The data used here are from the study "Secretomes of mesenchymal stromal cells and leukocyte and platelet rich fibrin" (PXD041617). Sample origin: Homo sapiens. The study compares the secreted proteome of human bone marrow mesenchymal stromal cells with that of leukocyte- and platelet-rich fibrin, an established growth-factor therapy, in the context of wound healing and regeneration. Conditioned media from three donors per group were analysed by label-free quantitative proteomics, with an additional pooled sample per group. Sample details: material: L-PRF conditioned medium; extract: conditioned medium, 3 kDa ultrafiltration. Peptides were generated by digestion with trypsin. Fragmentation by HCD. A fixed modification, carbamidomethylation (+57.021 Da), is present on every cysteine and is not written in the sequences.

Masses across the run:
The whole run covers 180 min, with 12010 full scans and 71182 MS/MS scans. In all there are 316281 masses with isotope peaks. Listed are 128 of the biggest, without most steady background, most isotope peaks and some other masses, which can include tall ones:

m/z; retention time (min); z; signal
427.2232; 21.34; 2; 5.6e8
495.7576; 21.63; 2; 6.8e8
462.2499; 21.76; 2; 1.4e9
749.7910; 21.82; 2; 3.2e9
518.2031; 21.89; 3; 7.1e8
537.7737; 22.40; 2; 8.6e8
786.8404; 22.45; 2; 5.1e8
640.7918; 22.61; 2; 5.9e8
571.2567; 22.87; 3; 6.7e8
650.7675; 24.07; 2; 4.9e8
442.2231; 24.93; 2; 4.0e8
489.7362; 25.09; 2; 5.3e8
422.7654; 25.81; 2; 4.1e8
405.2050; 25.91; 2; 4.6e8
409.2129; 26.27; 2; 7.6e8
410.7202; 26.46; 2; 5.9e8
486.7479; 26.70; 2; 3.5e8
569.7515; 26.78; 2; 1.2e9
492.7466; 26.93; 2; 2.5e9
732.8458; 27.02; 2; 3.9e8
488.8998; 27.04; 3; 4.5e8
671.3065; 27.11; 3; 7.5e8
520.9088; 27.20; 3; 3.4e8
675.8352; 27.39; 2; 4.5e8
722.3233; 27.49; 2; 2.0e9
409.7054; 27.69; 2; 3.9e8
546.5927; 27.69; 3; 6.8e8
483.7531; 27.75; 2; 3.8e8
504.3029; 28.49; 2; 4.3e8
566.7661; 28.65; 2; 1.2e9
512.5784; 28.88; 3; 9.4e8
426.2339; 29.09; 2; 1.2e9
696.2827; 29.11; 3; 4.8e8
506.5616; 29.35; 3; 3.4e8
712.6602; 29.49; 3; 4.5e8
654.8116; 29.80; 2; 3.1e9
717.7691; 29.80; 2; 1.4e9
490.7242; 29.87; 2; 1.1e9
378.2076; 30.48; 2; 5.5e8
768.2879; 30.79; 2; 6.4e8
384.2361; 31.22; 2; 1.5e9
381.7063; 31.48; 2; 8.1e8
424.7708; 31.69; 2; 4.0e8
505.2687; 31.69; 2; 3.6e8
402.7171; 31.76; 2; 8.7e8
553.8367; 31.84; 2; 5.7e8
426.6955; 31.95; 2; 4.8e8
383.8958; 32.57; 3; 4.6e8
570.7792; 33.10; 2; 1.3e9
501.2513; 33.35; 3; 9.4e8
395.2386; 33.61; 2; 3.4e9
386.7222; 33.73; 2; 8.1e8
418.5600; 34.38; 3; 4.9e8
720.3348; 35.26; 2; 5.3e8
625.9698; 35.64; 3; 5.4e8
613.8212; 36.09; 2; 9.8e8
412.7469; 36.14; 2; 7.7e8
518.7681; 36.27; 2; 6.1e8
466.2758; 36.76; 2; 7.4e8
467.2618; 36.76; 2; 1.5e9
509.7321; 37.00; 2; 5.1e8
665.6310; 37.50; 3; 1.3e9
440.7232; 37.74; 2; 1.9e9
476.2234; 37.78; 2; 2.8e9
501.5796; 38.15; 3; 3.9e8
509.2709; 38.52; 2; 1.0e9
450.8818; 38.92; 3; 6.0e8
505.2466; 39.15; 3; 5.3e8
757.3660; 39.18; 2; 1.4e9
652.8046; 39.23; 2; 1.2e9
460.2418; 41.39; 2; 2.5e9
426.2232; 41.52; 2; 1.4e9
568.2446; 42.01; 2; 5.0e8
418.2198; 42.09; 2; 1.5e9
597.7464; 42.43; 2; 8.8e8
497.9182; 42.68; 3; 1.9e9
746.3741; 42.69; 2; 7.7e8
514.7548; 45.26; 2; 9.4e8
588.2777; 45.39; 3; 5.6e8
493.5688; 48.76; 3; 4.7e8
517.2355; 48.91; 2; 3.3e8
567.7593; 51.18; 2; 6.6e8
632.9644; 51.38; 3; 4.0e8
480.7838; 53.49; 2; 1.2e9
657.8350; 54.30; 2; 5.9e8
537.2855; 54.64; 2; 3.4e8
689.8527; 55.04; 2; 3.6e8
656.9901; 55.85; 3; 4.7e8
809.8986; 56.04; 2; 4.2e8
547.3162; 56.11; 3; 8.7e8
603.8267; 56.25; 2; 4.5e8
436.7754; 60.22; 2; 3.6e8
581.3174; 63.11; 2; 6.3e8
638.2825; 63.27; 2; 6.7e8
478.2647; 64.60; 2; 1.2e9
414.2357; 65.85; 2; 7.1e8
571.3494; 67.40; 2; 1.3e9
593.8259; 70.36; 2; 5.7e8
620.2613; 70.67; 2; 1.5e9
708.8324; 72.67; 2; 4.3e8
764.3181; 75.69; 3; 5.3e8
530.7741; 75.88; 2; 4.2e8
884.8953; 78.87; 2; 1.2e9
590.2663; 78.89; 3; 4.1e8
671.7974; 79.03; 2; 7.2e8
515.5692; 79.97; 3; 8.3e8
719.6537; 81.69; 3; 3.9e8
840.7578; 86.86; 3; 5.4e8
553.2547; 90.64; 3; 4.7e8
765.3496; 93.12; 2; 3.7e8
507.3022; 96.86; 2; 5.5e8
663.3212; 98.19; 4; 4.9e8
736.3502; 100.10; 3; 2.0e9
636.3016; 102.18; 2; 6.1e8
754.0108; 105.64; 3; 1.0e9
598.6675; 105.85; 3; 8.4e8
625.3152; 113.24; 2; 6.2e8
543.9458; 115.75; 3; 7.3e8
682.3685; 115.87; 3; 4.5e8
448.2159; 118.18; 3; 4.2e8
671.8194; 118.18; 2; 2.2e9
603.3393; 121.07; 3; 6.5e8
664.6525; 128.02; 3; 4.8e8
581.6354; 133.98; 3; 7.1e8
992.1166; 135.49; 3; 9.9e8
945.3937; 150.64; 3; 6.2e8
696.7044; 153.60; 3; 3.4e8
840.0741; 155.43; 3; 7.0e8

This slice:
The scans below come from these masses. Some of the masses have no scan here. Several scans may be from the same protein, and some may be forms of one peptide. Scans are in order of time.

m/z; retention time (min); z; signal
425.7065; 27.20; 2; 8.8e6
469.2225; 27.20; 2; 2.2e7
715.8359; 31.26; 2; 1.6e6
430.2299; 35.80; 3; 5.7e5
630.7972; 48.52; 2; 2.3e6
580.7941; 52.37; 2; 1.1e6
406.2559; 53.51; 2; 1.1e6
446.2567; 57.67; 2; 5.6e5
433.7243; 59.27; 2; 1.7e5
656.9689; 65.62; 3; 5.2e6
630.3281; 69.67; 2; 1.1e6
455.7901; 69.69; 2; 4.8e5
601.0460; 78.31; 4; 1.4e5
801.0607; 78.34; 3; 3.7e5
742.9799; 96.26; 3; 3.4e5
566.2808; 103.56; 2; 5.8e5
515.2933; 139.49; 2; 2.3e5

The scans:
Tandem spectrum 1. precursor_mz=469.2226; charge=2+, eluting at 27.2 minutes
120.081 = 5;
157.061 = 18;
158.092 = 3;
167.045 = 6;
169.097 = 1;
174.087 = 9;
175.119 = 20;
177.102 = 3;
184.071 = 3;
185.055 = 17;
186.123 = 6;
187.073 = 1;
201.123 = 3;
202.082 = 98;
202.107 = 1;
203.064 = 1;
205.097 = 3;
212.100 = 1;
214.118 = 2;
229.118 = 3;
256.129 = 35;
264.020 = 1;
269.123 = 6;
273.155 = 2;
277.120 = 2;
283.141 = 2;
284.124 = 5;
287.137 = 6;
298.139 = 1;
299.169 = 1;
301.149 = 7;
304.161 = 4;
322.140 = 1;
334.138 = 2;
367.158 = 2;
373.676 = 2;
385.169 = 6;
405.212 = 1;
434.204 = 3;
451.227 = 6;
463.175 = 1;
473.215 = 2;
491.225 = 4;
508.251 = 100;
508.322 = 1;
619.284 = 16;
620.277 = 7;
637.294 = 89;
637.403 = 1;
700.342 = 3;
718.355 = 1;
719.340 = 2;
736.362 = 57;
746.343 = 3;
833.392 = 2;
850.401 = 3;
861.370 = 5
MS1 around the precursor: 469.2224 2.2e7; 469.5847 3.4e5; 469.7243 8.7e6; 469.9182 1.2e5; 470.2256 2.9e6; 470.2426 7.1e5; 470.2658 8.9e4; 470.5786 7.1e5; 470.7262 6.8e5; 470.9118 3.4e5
Candidate: SNVEGFER (very high, 99%)
Protein: Integrin alpha-IIb (ITGA2B, P08514)
Peak assignments: 175.12 [y1], 304.16 [y2], 451.23 [y3], 508.25 [y4], 637.29 [y5], 736.36 [y6], 850.40 [y7], 202.08 [b2], 301.15 [b3], 158.09 [y1-NH3], 287.14 [y2-NH3], 434.20 [y3-NH3], 491.23 [y4-NH3], 619.28 [y5-H2O], 718.36 [y6-H2O], 719.34 [y6-NH3], 184.07 [b2-H2O], 185.06 [b2-NH3], 283.14 [b3-H2O], 284.12 [b3-NH3], 174.09 [a2], 273.16 [a3], 177.10 [internal-GF-CO], 186.12 [internal-NV-CO], 187.07 [internal-EG], 201.12 [internal-VE-CO], 205.10 [internal-GF], 214.12 [internal-NV], 229.12 [internal-VE], 277.12 [internal-FE], 334.14 [internal-EGF], 120.08 [imm. F]

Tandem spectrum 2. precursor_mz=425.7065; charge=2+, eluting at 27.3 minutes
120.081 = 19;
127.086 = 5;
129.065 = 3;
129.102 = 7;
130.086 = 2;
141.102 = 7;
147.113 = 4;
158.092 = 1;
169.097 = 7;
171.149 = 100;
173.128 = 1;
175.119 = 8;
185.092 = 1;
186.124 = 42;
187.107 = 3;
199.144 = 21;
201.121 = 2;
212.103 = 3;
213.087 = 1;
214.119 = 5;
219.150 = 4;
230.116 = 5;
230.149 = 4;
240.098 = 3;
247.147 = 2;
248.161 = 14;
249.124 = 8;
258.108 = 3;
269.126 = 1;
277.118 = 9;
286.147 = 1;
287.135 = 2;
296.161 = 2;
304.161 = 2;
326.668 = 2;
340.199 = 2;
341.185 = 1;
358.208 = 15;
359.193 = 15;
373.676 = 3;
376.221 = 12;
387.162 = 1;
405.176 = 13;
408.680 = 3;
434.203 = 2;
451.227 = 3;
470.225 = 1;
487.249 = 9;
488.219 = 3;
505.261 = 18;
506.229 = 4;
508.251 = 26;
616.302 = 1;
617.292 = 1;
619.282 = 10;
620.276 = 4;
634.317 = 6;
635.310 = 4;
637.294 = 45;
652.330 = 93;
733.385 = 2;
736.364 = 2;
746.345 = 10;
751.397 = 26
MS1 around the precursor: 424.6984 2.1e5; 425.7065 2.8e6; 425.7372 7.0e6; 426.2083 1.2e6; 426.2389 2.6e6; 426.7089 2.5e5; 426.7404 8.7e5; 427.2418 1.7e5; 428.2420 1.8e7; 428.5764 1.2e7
Against scan 1, the neutral mass is about 87.03 Da lighter. The two peak together, so the shorter may have broken off the longer in the ion source. The peaks in common include scan 1's y1, y2, y3, y4, y5 and y6. Moved by the same mass: scan 1's b3 to 214.12 (b2 here).
Candidate: NVEGFER (very high, 99%)
Protein: Integrin alpha-IIb (ITGA2B, P08514)
Peak assignments: 175.12 [y1], 304.16 [y2], 451.23 [y3], 508.25 [y4], 637.29 [y5], 736.36 [y6], 214.12 [b2], 158.09 [y1-NH3], 287.14 [y2-NH3], 434.20 [y3-NH3], 619.28 [y5-H2O], 186.12 [a2], 120.08 [imm. F]

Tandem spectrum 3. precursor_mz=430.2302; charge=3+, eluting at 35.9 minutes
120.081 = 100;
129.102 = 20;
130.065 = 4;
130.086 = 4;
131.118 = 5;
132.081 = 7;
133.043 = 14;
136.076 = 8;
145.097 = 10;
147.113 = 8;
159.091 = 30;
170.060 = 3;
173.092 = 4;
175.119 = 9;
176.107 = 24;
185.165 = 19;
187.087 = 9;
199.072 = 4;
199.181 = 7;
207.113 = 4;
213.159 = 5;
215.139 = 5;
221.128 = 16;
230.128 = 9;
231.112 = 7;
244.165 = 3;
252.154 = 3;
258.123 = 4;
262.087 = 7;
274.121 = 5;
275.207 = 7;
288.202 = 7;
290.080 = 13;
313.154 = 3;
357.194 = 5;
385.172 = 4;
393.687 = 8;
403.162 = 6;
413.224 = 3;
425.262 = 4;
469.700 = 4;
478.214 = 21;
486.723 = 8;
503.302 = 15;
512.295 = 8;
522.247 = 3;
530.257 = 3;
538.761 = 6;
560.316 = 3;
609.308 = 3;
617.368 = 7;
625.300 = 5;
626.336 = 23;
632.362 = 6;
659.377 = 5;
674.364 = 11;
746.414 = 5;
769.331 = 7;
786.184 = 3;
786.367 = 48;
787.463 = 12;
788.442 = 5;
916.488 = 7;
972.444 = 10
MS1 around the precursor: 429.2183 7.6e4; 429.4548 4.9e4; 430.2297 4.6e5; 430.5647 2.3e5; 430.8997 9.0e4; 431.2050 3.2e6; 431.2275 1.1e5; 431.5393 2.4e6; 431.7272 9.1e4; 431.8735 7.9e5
Candidate: VLCELGNPMKK (very high, 99%)
Protein: Integrin alpha-IIb (ITGA2B, P08514)
Peak assignments: 147.11 [y1], 275.21 [y2], 503.30 [y4], 252.15 [y4 2+], 674.36 [y6], 916.49 [y8], 538.76 [y9 2+], 213.16 [b2], 786.37 [b7], 129.10 [y1-H2O], 130.09 [y1-NH3], 530.26 [y9-NH3 2+], 185.17 [a2], 357.19 [internal-PMK], 403.16 [internal-LCE], 133.04 [imm. C(cam)]

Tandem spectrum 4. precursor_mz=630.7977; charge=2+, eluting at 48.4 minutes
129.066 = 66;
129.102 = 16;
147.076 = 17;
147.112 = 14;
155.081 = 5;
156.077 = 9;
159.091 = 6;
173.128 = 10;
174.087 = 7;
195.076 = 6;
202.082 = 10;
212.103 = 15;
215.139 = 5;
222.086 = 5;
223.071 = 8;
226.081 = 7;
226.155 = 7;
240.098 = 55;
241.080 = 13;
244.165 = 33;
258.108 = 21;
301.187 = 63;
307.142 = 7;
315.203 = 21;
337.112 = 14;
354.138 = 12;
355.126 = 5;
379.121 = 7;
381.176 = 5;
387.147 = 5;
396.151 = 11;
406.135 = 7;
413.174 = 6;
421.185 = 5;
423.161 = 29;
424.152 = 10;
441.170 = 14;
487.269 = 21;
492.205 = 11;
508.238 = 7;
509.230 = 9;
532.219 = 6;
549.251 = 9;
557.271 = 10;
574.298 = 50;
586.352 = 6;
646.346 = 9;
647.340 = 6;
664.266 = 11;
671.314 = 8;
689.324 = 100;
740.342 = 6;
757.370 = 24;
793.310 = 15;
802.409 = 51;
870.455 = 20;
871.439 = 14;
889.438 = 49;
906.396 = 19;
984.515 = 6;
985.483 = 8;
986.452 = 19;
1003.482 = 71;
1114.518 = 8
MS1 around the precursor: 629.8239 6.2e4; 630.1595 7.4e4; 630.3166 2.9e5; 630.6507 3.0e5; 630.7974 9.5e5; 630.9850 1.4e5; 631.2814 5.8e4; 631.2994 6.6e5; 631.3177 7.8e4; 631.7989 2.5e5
Candidate: EQNSLDSWGPK (very high, 99%)
Protein: Integrin alpha-IIb (ITGA2B, P08514)
Peak assignments: 147.11 [y1], 244.17 [y2], 301.19 [y3], 487.27 [y4], 574.30 [y5], 689.32 [y6], 802.41 [y7], 889.44 [y8], 1003.48 [y9], 258.11 [b2], 129.10 [y1-H2O], 226.16 [y2-H2O], 557.27 [y5-NH3], 671.31 [y6-H2O], 986.45 [y9-NH3], 1114.52 [y10-NH3], 240.10 [b2-H2O], 241.08 [b2-NH3], 354.14 [b3-H2O], 355.13 [b3-NH3], 441.17 [b4-H2O], 155.08 [internal-GP], 174.09 [internal-NS-CO], 202.08 [internal-NS], 159.09 [imm. W]
Probable second peptide in the scan: KLEEEQIILEDQNCK [z=3] - 307.14 [y2], 421.19 [y3], 757.37 [b6], 793.31 [y6], 870.46 [b7], 906.40 [y7]

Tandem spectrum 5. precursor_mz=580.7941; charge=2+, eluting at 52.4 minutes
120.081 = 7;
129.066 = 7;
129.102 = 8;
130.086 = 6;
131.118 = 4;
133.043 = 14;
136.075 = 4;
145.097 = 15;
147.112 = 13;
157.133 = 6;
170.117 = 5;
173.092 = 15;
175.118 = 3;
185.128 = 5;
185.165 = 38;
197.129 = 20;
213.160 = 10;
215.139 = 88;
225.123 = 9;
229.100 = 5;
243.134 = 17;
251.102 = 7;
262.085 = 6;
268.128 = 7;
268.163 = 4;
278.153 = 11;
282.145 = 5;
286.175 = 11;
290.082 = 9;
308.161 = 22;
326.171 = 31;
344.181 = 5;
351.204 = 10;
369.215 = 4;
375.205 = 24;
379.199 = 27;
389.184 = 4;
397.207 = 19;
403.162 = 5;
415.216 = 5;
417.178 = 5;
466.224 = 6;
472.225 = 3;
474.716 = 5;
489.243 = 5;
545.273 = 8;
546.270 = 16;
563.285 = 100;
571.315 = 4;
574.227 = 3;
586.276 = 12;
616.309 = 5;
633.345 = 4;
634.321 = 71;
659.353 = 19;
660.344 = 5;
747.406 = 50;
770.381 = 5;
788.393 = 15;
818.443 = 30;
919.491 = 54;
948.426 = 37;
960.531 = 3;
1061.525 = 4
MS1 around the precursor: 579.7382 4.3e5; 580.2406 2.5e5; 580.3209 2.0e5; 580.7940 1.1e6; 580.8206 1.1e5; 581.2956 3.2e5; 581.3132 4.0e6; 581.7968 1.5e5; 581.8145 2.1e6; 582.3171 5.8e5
Compared with scan 3, this peptide measures about 128.10 Da lighter. Recurring here: that scan's b2 and y1. Shifted by that mass, divided by the ion's charge: scan 3's y4 to 375.21 (y3 here), y6 to 546.27 (y5 here), y8 to 788.39 (y7 here), y9 2+ to 474.72 (y8 2+ here).
Candidate: VLCELGNPMK (very high, 99%)
Protein: Integrin alpha-IIb (ITGA2B, P08514)
Peak assignments: 147.11 [y1], 278.15 [y2], 375.21 [y3], 489.24 [y4], 546.27 [y5], 659.35 [y6], 788.39 [y7], 948.43 [y8], 474.72 [y8 2+], 213.16 [b2], 129.10 [y1-H2O], 130.09 [y1-NH3], 472.23 [y4-NH3], 770.38 [y7-H2O], 185.17 [a2], 403.16 [internal-LCE], 133.04 [imm. C(cam)]

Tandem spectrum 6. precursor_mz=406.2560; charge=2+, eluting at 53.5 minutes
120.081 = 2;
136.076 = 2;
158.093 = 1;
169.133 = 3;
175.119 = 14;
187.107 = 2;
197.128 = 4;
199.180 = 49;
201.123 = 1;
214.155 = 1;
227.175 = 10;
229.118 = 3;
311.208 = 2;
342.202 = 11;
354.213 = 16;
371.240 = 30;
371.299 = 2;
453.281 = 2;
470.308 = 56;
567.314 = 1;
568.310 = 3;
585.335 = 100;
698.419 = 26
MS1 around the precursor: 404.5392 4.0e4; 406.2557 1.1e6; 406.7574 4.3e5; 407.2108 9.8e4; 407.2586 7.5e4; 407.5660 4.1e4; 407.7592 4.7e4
Candidate: LLDVPVR (very high, 99%)
Protein: Integrin alpha-IIb (ITGA2B, P08514)
Peak assignments: 175.12 [y1], 371.24 [y3], 470.31 [y4], 585.34 [y5], 698.42 [y6], 227.18 [b2], 342.20 [b3], 158.09 [y1-NH3], 354.21 [y3-NH3], 453.28 [y4-NH3], 568.31 [y5-NH3], 199.18 [a2], 169.13 [internal-VP-CO], 197.13 [internal-VP], 201.12 [internal-LD-CO], 229.12 [internal-LD]

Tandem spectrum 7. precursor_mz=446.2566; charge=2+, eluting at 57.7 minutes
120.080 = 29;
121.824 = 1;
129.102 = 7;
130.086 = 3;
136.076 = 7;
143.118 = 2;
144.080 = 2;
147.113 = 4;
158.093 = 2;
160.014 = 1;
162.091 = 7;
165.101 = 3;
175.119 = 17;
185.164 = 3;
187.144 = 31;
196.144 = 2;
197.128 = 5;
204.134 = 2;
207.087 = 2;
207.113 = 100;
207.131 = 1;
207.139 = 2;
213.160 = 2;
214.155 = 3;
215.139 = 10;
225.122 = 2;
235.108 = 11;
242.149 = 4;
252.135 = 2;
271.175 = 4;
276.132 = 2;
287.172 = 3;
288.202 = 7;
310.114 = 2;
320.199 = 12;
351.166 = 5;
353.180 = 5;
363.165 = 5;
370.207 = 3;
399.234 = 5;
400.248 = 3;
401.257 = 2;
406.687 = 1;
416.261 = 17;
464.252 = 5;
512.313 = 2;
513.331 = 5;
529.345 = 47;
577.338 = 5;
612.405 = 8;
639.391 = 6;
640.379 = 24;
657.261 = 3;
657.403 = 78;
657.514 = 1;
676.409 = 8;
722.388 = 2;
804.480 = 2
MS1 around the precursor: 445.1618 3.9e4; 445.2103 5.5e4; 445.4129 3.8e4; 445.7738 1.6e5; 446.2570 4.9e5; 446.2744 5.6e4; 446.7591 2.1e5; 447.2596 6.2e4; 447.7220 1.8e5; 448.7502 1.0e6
Candidate: SFQLQIR (very high, 99%)
Protein: Integrin alpha-IIb (ITGA2B, P08514)
Peak assignments: 175.12 [y1], 288.20 [y2], 416.26 [y3], 529.35 [y4], 657.40 [y5], 804.48 [y6], 235.11 [b2], 363.17 [b3], 158.09 [y1-NH3], 271.18 [y2-NH3], 399.23 [y3-NH3], 512.31 [y4-NH3], 640.38 [y5-NH3], 207.11 [a2], 214.16 [internal-QL-CO], 242.15 [internal-QL], 276.13 [internal-FQ], 370.21 [internal-QLQ], 120.08 [imm. F]

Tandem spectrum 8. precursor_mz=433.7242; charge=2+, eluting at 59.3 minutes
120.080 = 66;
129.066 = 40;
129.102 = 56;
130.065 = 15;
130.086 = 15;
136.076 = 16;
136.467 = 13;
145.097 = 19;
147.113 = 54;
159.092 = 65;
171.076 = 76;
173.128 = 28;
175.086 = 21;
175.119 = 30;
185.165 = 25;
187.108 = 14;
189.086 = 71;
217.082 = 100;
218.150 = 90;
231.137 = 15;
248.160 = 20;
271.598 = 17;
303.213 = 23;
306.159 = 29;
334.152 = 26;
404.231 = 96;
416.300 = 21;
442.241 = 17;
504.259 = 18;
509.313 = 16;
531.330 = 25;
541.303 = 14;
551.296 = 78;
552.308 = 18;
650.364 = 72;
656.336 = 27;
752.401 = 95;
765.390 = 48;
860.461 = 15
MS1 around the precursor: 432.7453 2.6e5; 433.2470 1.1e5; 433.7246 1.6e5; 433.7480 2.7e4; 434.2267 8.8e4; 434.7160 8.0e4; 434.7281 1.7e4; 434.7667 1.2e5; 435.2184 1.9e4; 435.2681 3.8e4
Candidate: TDVFWAK (very high, 99%)
Protein: Prothrombin (F2, P00734)
Peak assignments: 147.11 [y1], 218.15 [y2], 404.23 [y3], 551.30 [y4], 650.36 [y5], 765.39 [y6], 217.08 [b2], 129.10 [y1-H2O], 130.09 [y1-NH3], 189.09 [a2], 306.16 [internal-FW-CO], 334.15 [internal-FW], 504.26 [internal-VFWA], 120.08 [imm. F], 159.09 [imm. W]

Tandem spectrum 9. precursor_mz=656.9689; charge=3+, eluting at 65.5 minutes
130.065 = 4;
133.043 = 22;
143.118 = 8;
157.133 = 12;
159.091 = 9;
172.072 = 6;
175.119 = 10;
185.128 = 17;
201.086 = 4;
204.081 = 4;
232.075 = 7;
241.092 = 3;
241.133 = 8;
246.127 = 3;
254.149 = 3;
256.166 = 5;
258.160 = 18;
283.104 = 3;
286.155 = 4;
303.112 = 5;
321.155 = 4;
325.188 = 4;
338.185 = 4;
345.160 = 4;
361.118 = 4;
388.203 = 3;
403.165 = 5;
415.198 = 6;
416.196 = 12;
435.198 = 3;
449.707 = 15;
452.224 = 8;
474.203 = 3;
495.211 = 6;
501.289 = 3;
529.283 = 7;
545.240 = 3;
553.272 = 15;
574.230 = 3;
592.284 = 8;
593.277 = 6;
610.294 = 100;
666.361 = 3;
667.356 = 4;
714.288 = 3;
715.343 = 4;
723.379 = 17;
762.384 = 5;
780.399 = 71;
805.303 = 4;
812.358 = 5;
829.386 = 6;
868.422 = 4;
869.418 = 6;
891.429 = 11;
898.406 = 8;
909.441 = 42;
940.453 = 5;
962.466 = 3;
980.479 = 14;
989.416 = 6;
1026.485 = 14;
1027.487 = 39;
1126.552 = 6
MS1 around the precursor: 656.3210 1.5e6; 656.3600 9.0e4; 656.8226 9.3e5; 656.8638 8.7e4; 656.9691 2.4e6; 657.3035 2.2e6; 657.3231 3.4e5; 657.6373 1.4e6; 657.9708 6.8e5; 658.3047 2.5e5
Candidate: LAACLEGNCAEGLGTNYR (very high, 99%)
Protein: Prothrombin (F2, P00734)
Peak assignments: 175.12 [y1], 338.19 [y2], 452.22 [y3], 553.27 [y4], 610.29 [y5], 723.38 [y6], 780.40 [y7], 909.44 [y8], 980.48 [y9], 185.13 [b2], 256.17 [b3], 416.20 [b4], 529.28 [b5], 715.34 [b7], 829.39 [b8], 989.42 [b9], 321.16 [y2-NH3], 435.20 [y3-NH3], 592.28 [y5-H2O], 762.38 [y7-H2O], 891.43 [y8-H2O], 962.47 [y9-H2O], 812.36 [b8-NH3], 157.13 [a2], 388.20 [a4], 172.07 [internal-GN], 201.09 [internal-AE], 204.08 [internal-AC-CO], 232.08 [internal-AC], 303.11 [internal-AAC], 345.16 [internal-ACL], 361.12 [internal-CAE], 403.17 [internal-CLE], 474.20 [internal-ACLE], 133.04 [imm. C(cam)]

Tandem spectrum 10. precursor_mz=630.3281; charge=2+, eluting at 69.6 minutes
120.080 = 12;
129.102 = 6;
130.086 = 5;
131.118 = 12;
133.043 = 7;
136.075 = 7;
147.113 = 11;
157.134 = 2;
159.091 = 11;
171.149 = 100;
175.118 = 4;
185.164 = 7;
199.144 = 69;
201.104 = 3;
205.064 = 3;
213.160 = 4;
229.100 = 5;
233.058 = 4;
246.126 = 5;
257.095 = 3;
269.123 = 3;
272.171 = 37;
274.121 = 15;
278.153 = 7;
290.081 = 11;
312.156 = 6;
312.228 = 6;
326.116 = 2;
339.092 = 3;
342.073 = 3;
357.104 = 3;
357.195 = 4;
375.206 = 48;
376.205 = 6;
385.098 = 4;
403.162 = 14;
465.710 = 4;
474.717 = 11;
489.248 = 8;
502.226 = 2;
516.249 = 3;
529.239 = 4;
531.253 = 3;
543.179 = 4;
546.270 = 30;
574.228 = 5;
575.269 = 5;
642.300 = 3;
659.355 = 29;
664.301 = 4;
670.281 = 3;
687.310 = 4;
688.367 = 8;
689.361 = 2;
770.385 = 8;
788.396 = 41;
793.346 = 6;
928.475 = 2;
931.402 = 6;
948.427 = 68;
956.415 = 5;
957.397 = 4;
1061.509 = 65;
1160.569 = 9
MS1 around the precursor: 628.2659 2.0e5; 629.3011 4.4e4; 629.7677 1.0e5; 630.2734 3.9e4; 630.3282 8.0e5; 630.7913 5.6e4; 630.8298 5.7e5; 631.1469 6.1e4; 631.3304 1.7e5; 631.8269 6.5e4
Relative to scan 5, the neutral mass is about 99.07 Da heavier. The peaks in common include that scan's y2, y3, y4, y5, y6, y7, y8 and y8 2+. Shifted by that mass: scan 5's b2 to 312.23 (b3 here).
Candidate: VVLCELGNPMK (very high, 99%)
Protein: Integrin alpha-IIb (ITGA2B, P08514)
Peak assignments: 147.11 [y1], 278.15 [y2], 375.21 [y3], 489.25 [y4], 546.27 [y5], 659.36 [y6], 788.40 [y7], 948.43 [y8], 474.72 [y8 2+], 1061.51 [y9], 531.25 [y9 2+], 1160.57 [y10], 199.14 [b2], 312.23 [b3], 129.10 [y1-H2O], 130.09 [y1-NH3], 357.20 [y3-H2O], 529.24 [y5-NH3], 770.39 [y7-H2O], 931.40 [y8-NH3], 465.71 [y8-H2O 2+], 171.15 [a2], 185.16 [internal-VL-CO], 201.10 [internal-PM-CO], 213.16 [internal-VL], 229.10 [internal-PM], 246.13 [internal-LC-CO], 269.12 [internal-GNP], 274.12 [internal-LC], 290.08 [internal-CE], 403.16 [internal-LCE], 516.25 [internal-LCEL], 133.04 [imm. C(cam)]

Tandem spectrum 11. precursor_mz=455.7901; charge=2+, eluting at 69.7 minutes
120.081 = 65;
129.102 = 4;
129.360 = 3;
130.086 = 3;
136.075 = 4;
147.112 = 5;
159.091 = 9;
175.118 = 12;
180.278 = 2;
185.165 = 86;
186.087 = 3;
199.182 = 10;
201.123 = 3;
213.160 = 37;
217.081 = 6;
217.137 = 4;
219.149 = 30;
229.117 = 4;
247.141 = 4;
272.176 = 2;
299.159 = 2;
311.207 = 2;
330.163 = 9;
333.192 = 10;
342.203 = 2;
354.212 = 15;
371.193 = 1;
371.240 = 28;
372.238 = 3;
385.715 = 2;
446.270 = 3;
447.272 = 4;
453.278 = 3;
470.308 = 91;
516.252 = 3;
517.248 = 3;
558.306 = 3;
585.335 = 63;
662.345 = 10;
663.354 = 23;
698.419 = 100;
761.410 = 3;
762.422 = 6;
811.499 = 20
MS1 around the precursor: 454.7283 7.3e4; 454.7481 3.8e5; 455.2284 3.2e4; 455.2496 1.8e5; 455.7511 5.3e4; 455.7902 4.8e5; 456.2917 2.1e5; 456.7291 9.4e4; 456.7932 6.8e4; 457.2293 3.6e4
Against scan 6, this peptide measures about 99.07 Da heavier. Recurring here: that scan's y1, y3, y4, y5 and y6.
Candidate: VLLDVPVR (very high, 99%)
Protein: Integrin alpha-IIb (ITGA2B, P08514)
Peak assignments: 175.12 [y1], 371.24 [y3], 470.31 [y4], 585.34 [y5], 698.42 [y6], 811.50 [y7], 213.16 [b2], 354.21 [y3-NH3], 453.28 [y4-NH3], 185.17 [a2], 447.27 [parent-NH3 2+], 201.12 [internal-LD-CO], 229.12 [internal-LD], 342.20 [internal-LLD]

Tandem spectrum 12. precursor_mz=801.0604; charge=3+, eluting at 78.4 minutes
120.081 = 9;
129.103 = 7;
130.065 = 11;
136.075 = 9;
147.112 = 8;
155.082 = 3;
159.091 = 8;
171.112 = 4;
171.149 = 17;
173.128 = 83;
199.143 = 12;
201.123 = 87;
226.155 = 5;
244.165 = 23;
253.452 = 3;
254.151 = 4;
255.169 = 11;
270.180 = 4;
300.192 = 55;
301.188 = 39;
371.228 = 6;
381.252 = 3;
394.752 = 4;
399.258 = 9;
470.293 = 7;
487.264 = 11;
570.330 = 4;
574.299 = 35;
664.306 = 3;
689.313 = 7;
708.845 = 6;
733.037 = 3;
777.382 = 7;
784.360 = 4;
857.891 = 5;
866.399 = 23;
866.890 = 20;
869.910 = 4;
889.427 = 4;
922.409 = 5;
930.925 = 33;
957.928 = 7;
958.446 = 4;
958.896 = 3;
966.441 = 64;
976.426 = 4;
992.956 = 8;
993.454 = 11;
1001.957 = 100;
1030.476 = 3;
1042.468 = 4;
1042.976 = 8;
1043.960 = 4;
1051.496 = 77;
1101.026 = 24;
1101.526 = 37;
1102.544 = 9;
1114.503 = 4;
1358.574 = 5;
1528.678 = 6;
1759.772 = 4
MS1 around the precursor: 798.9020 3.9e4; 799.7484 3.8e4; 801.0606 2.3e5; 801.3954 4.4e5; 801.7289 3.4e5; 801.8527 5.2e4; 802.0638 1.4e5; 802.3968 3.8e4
Compared with scan 4, this peptide measures about 1140.58 Da heavier. Recurring here: that scan's y1, y2, y3, y4, y5, y6 and y8.
Candidate: SLVVAAEEGEREQNSLDSWGPK (very high, 99%)
Protein: Integrin alpha-IIb (ITGA2B, P08514)
Peak assignments: 147.11 [y1], 244.17 [y2], 301.19 [y3], 487.26 [y4], 574.30 [y5], 689.31 [y6], 889.43 [y8], 708.85 [y12 2+], 866.40 [y15 2+], 930.93 [y16 2+], 966.44 [y17 2+], 1001.96 [y18 2+], 1051.50 [y19 2+], 1101.03 [y20 2+], 201.12 [b2], 300.19 [b3], 399.26 [b4], 470.29 [b5], 129.10 [y1-H2O], 226.16 [y2-H2O], 1114.50 [y10-NH3], 1528.68 [y13-NH3], 857.89 [y15-NH3 2+], 922.41 [y16-NH3 2+], 957.93 [y17-NH3 2+], 992.96 [y18-H2O 2+], 993.45 [y18-NH3 2+], 1042.98 [y19-NH3 2+], 381.25 [b4-H2O], 1042.47 [b19-NH3 2+], 173.13 [a2], 155.08 [internal-GP], 171.11 [internal-VA], 171.15 [internal-VV-CO], 199.14 [internal-VV], 270.18 [internal-VVA], 159.09 [imm. W], 1101.53 [y20 2+ M+1]

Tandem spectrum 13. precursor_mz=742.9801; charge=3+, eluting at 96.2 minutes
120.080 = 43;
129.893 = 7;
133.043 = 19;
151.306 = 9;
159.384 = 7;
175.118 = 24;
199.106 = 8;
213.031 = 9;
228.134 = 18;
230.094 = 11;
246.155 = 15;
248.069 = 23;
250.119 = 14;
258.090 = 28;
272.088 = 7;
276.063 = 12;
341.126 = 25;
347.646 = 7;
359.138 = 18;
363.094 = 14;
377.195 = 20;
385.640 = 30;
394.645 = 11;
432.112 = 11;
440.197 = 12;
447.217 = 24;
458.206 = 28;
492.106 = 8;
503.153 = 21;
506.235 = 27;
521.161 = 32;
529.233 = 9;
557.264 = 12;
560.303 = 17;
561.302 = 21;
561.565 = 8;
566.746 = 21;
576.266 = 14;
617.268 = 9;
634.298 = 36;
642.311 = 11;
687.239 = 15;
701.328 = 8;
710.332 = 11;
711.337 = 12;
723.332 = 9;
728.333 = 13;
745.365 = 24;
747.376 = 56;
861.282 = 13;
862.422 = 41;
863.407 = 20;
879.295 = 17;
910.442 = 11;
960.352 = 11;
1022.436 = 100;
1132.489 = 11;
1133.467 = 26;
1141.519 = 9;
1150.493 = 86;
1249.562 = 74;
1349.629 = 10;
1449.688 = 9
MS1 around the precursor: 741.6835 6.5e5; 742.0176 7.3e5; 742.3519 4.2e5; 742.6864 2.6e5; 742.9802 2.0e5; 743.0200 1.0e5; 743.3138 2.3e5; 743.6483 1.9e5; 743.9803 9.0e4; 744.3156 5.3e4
Candidate: SCDSAPCTVVQCDLQEMAR (very high, 99%)
Protein: Integrin alpha-IIb (ITGA2B, P08514)
Peak assignments: 175.12 [y1], 246.16 [y2], 377.20 [y3], 506.24 [y4], 634.30 [y5], 747.38 [y6], 1022.44 [y8], 1150.49 [y9], 1249.56 [y10], 1449.69 [y12], 248.07 [b2], 363.09 [b3], 521.16 [b5], 879.30 [b8], 617.27 [y5-NH3], 1132.49 [y9-H2O], 1133.47 [y9-NH3], 566.75 [y9-H2O 2+], 432.11 [b4-H2O], 503.15 [b5-H2O], 861.28 [b8-H2O], 960.35 [b9-H2O], 228.13 [internal-VQ], 230.09 [internal-PC-CO], 258.09 [internal-PC], 276.06 [internal-CD], 341.13 [internal-PCT-H2O], 359.14 [internal-PCT], 458.21 [internal-PCTV], 133.04 [imm. C(cam)]

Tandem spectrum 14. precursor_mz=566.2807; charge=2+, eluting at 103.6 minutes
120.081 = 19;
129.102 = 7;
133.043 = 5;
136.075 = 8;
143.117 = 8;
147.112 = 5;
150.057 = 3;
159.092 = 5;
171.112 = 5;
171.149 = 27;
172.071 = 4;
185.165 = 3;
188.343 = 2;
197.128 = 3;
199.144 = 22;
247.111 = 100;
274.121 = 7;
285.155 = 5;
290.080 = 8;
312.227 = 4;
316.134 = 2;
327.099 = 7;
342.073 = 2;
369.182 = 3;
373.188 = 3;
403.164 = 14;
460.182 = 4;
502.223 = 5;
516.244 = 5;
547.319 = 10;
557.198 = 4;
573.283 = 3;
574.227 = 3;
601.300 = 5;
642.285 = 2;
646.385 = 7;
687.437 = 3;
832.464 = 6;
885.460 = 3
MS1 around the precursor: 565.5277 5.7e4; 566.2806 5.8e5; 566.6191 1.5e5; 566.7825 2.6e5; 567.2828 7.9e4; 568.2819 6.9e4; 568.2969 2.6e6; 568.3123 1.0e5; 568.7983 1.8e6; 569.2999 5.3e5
Against scan 10, the neutral mass is about 128.09 Da lighter. The peaks in common include scan 10's b2 and b3. Shifted by that mass: that scan's y2 to 150.06 (y1 here), y3 to 247.11 (y2 here).
Candidate: VVLCELGNPM (very high, 99%)
Protein: Integrin alpha-IIb (ITGA2B, P08514)
Peak assignments: 150.06 [y1], 247.11 [y2], 199.14 [b2], 312.23 [b3], 601.30 [b5], 642.29 [y6-H2O], 171.15 [a2], 143.12 [internal-LG-CO], 171.11 [internal-LG], 172.07 [internal-GN], 274.12 [internal-LC], 285.16 [internal-LGN], 290.08 [internal-CE], 373.19 [internal-VLC], 403.16 [internal-LCE], 460.18 [internal-CELG], 516.24 [internal-LCEL], 133.04 [imm. C(cam)]

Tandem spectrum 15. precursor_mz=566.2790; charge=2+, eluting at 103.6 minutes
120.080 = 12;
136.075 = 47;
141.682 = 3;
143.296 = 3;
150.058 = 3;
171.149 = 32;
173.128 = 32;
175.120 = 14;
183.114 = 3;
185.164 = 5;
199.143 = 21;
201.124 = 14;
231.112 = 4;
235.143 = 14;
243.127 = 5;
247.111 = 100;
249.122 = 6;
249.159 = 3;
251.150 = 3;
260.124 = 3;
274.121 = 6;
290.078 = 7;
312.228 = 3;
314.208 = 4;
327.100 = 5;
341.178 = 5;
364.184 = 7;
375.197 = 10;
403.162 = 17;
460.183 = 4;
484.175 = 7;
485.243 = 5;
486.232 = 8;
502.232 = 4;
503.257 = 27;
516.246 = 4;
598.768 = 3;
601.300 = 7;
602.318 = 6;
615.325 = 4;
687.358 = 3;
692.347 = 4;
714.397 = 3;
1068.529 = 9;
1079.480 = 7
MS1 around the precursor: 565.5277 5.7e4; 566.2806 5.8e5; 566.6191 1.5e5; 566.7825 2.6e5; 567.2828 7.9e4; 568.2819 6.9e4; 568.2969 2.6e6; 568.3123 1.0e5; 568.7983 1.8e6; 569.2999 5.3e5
The same precursor as scan 14 and at about the same time. Recurring here: that scan's b2, b3, b5, y1 and y2.
Candidate: VVLCELGNPM (very high, 99%)
Protein: Integrin alpha-IIb (ITGA2B, P08514)
Peak assignments: 150.06 [y1], 247.11 [y2], 199.14 [b2], 312.23 [b3], 601.30 [b5], 171.15 [a2], 403.16 [internal-LCE], 460.18 [internal-CELG], 502.23 [internal-VLCE], 516.25 [internal-LCEL]

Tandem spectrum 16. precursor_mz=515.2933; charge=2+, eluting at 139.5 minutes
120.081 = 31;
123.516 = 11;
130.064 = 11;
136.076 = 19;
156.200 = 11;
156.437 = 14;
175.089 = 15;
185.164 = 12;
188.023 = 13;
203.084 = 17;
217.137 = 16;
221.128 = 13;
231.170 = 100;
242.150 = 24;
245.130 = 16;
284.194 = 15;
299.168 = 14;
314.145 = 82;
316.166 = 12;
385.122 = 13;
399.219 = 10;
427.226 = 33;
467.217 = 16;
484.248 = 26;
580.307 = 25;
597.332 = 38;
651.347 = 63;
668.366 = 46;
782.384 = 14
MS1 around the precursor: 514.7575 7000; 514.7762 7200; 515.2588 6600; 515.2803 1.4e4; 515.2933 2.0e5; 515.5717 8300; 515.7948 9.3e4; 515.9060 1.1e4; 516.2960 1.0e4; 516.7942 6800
Candidate: NAQIGIAMLV (very high, 99%)
Protein: Integrin alpha-IIb (ITGA2B, P08514)
Peak assignments: 231.17 [y2], 314.15 [b3], 427.23 [b4], 484.25 [b5], 597.33 [b6], 668.37 [b7], 467.22 [b5-NH3], 580.31 [b6-NH3], 651.35 [b7-NH3], 782.38 [b8-NH3], 175.09 [internal-AM-CO], 203.08 [internal-AM], 217.14 [internal-ML-CO], 242.15 [internal-QI], 245.13 [internal-ML], 284.19 [internal-IGI], 299.17 [internal-QIG], 316.17 [internal-IAM]

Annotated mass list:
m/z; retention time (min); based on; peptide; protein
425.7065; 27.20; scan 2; NVEGFER; ITGA2B
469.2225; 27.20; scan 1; SNVEGFER; ITGA2B
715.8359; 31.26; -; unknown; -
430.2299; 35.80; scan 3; VLCELGNPMKK; ITGA2B
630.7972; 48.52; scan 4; EQNSLDSWGPK; ITGA2B
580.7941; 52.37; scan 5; VLCELGNPMK; ITGA2B
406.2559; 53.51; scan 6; LLDVPVR; ITGA2B
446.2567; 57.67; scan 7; SFQLQIR; ITGA2B
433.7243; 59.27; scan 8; TDVFWAK; F2
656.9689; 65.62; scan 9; LAACLEGNCAEGLGTNYR; F2
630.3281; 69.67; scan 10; VVLCELGNPMK; ITGA2B
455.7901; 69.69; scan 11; VLLDVPVR; ITGA2B
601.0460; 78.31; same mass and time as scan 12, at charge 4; SLVVAAEEGEREQNSLDSWGPK; ITGA2B
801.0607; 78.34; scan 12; SLVVAAEEGEREQNSLDSWGPK; ITGA2B
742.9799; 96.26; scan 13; SCDSAPCTVVQCDLQEMAR; ITGA2B
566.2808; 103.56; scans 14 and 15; VVLCELGNPM; ITGA2B
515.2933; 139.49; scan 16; NAQIGIAMLV; ITGA2B

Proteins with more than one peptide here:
- Scans 1, 2, 3, 4, 5, 6, 7, 10, 11, 12, 13, 14, 15 and 16: 13 peptides of Integrin alpha-IIb (ITGA2B, P08514). These scans cover residues 695-702, 715-736, 749-755, 767-774, 789-810 and 910-928 of its 1039 residues.
- Scans 8 and 9: 2 peptides of Prothrombin (F2, P00734). These scans cover residues 80-86 and 100-117 of its 622 residues.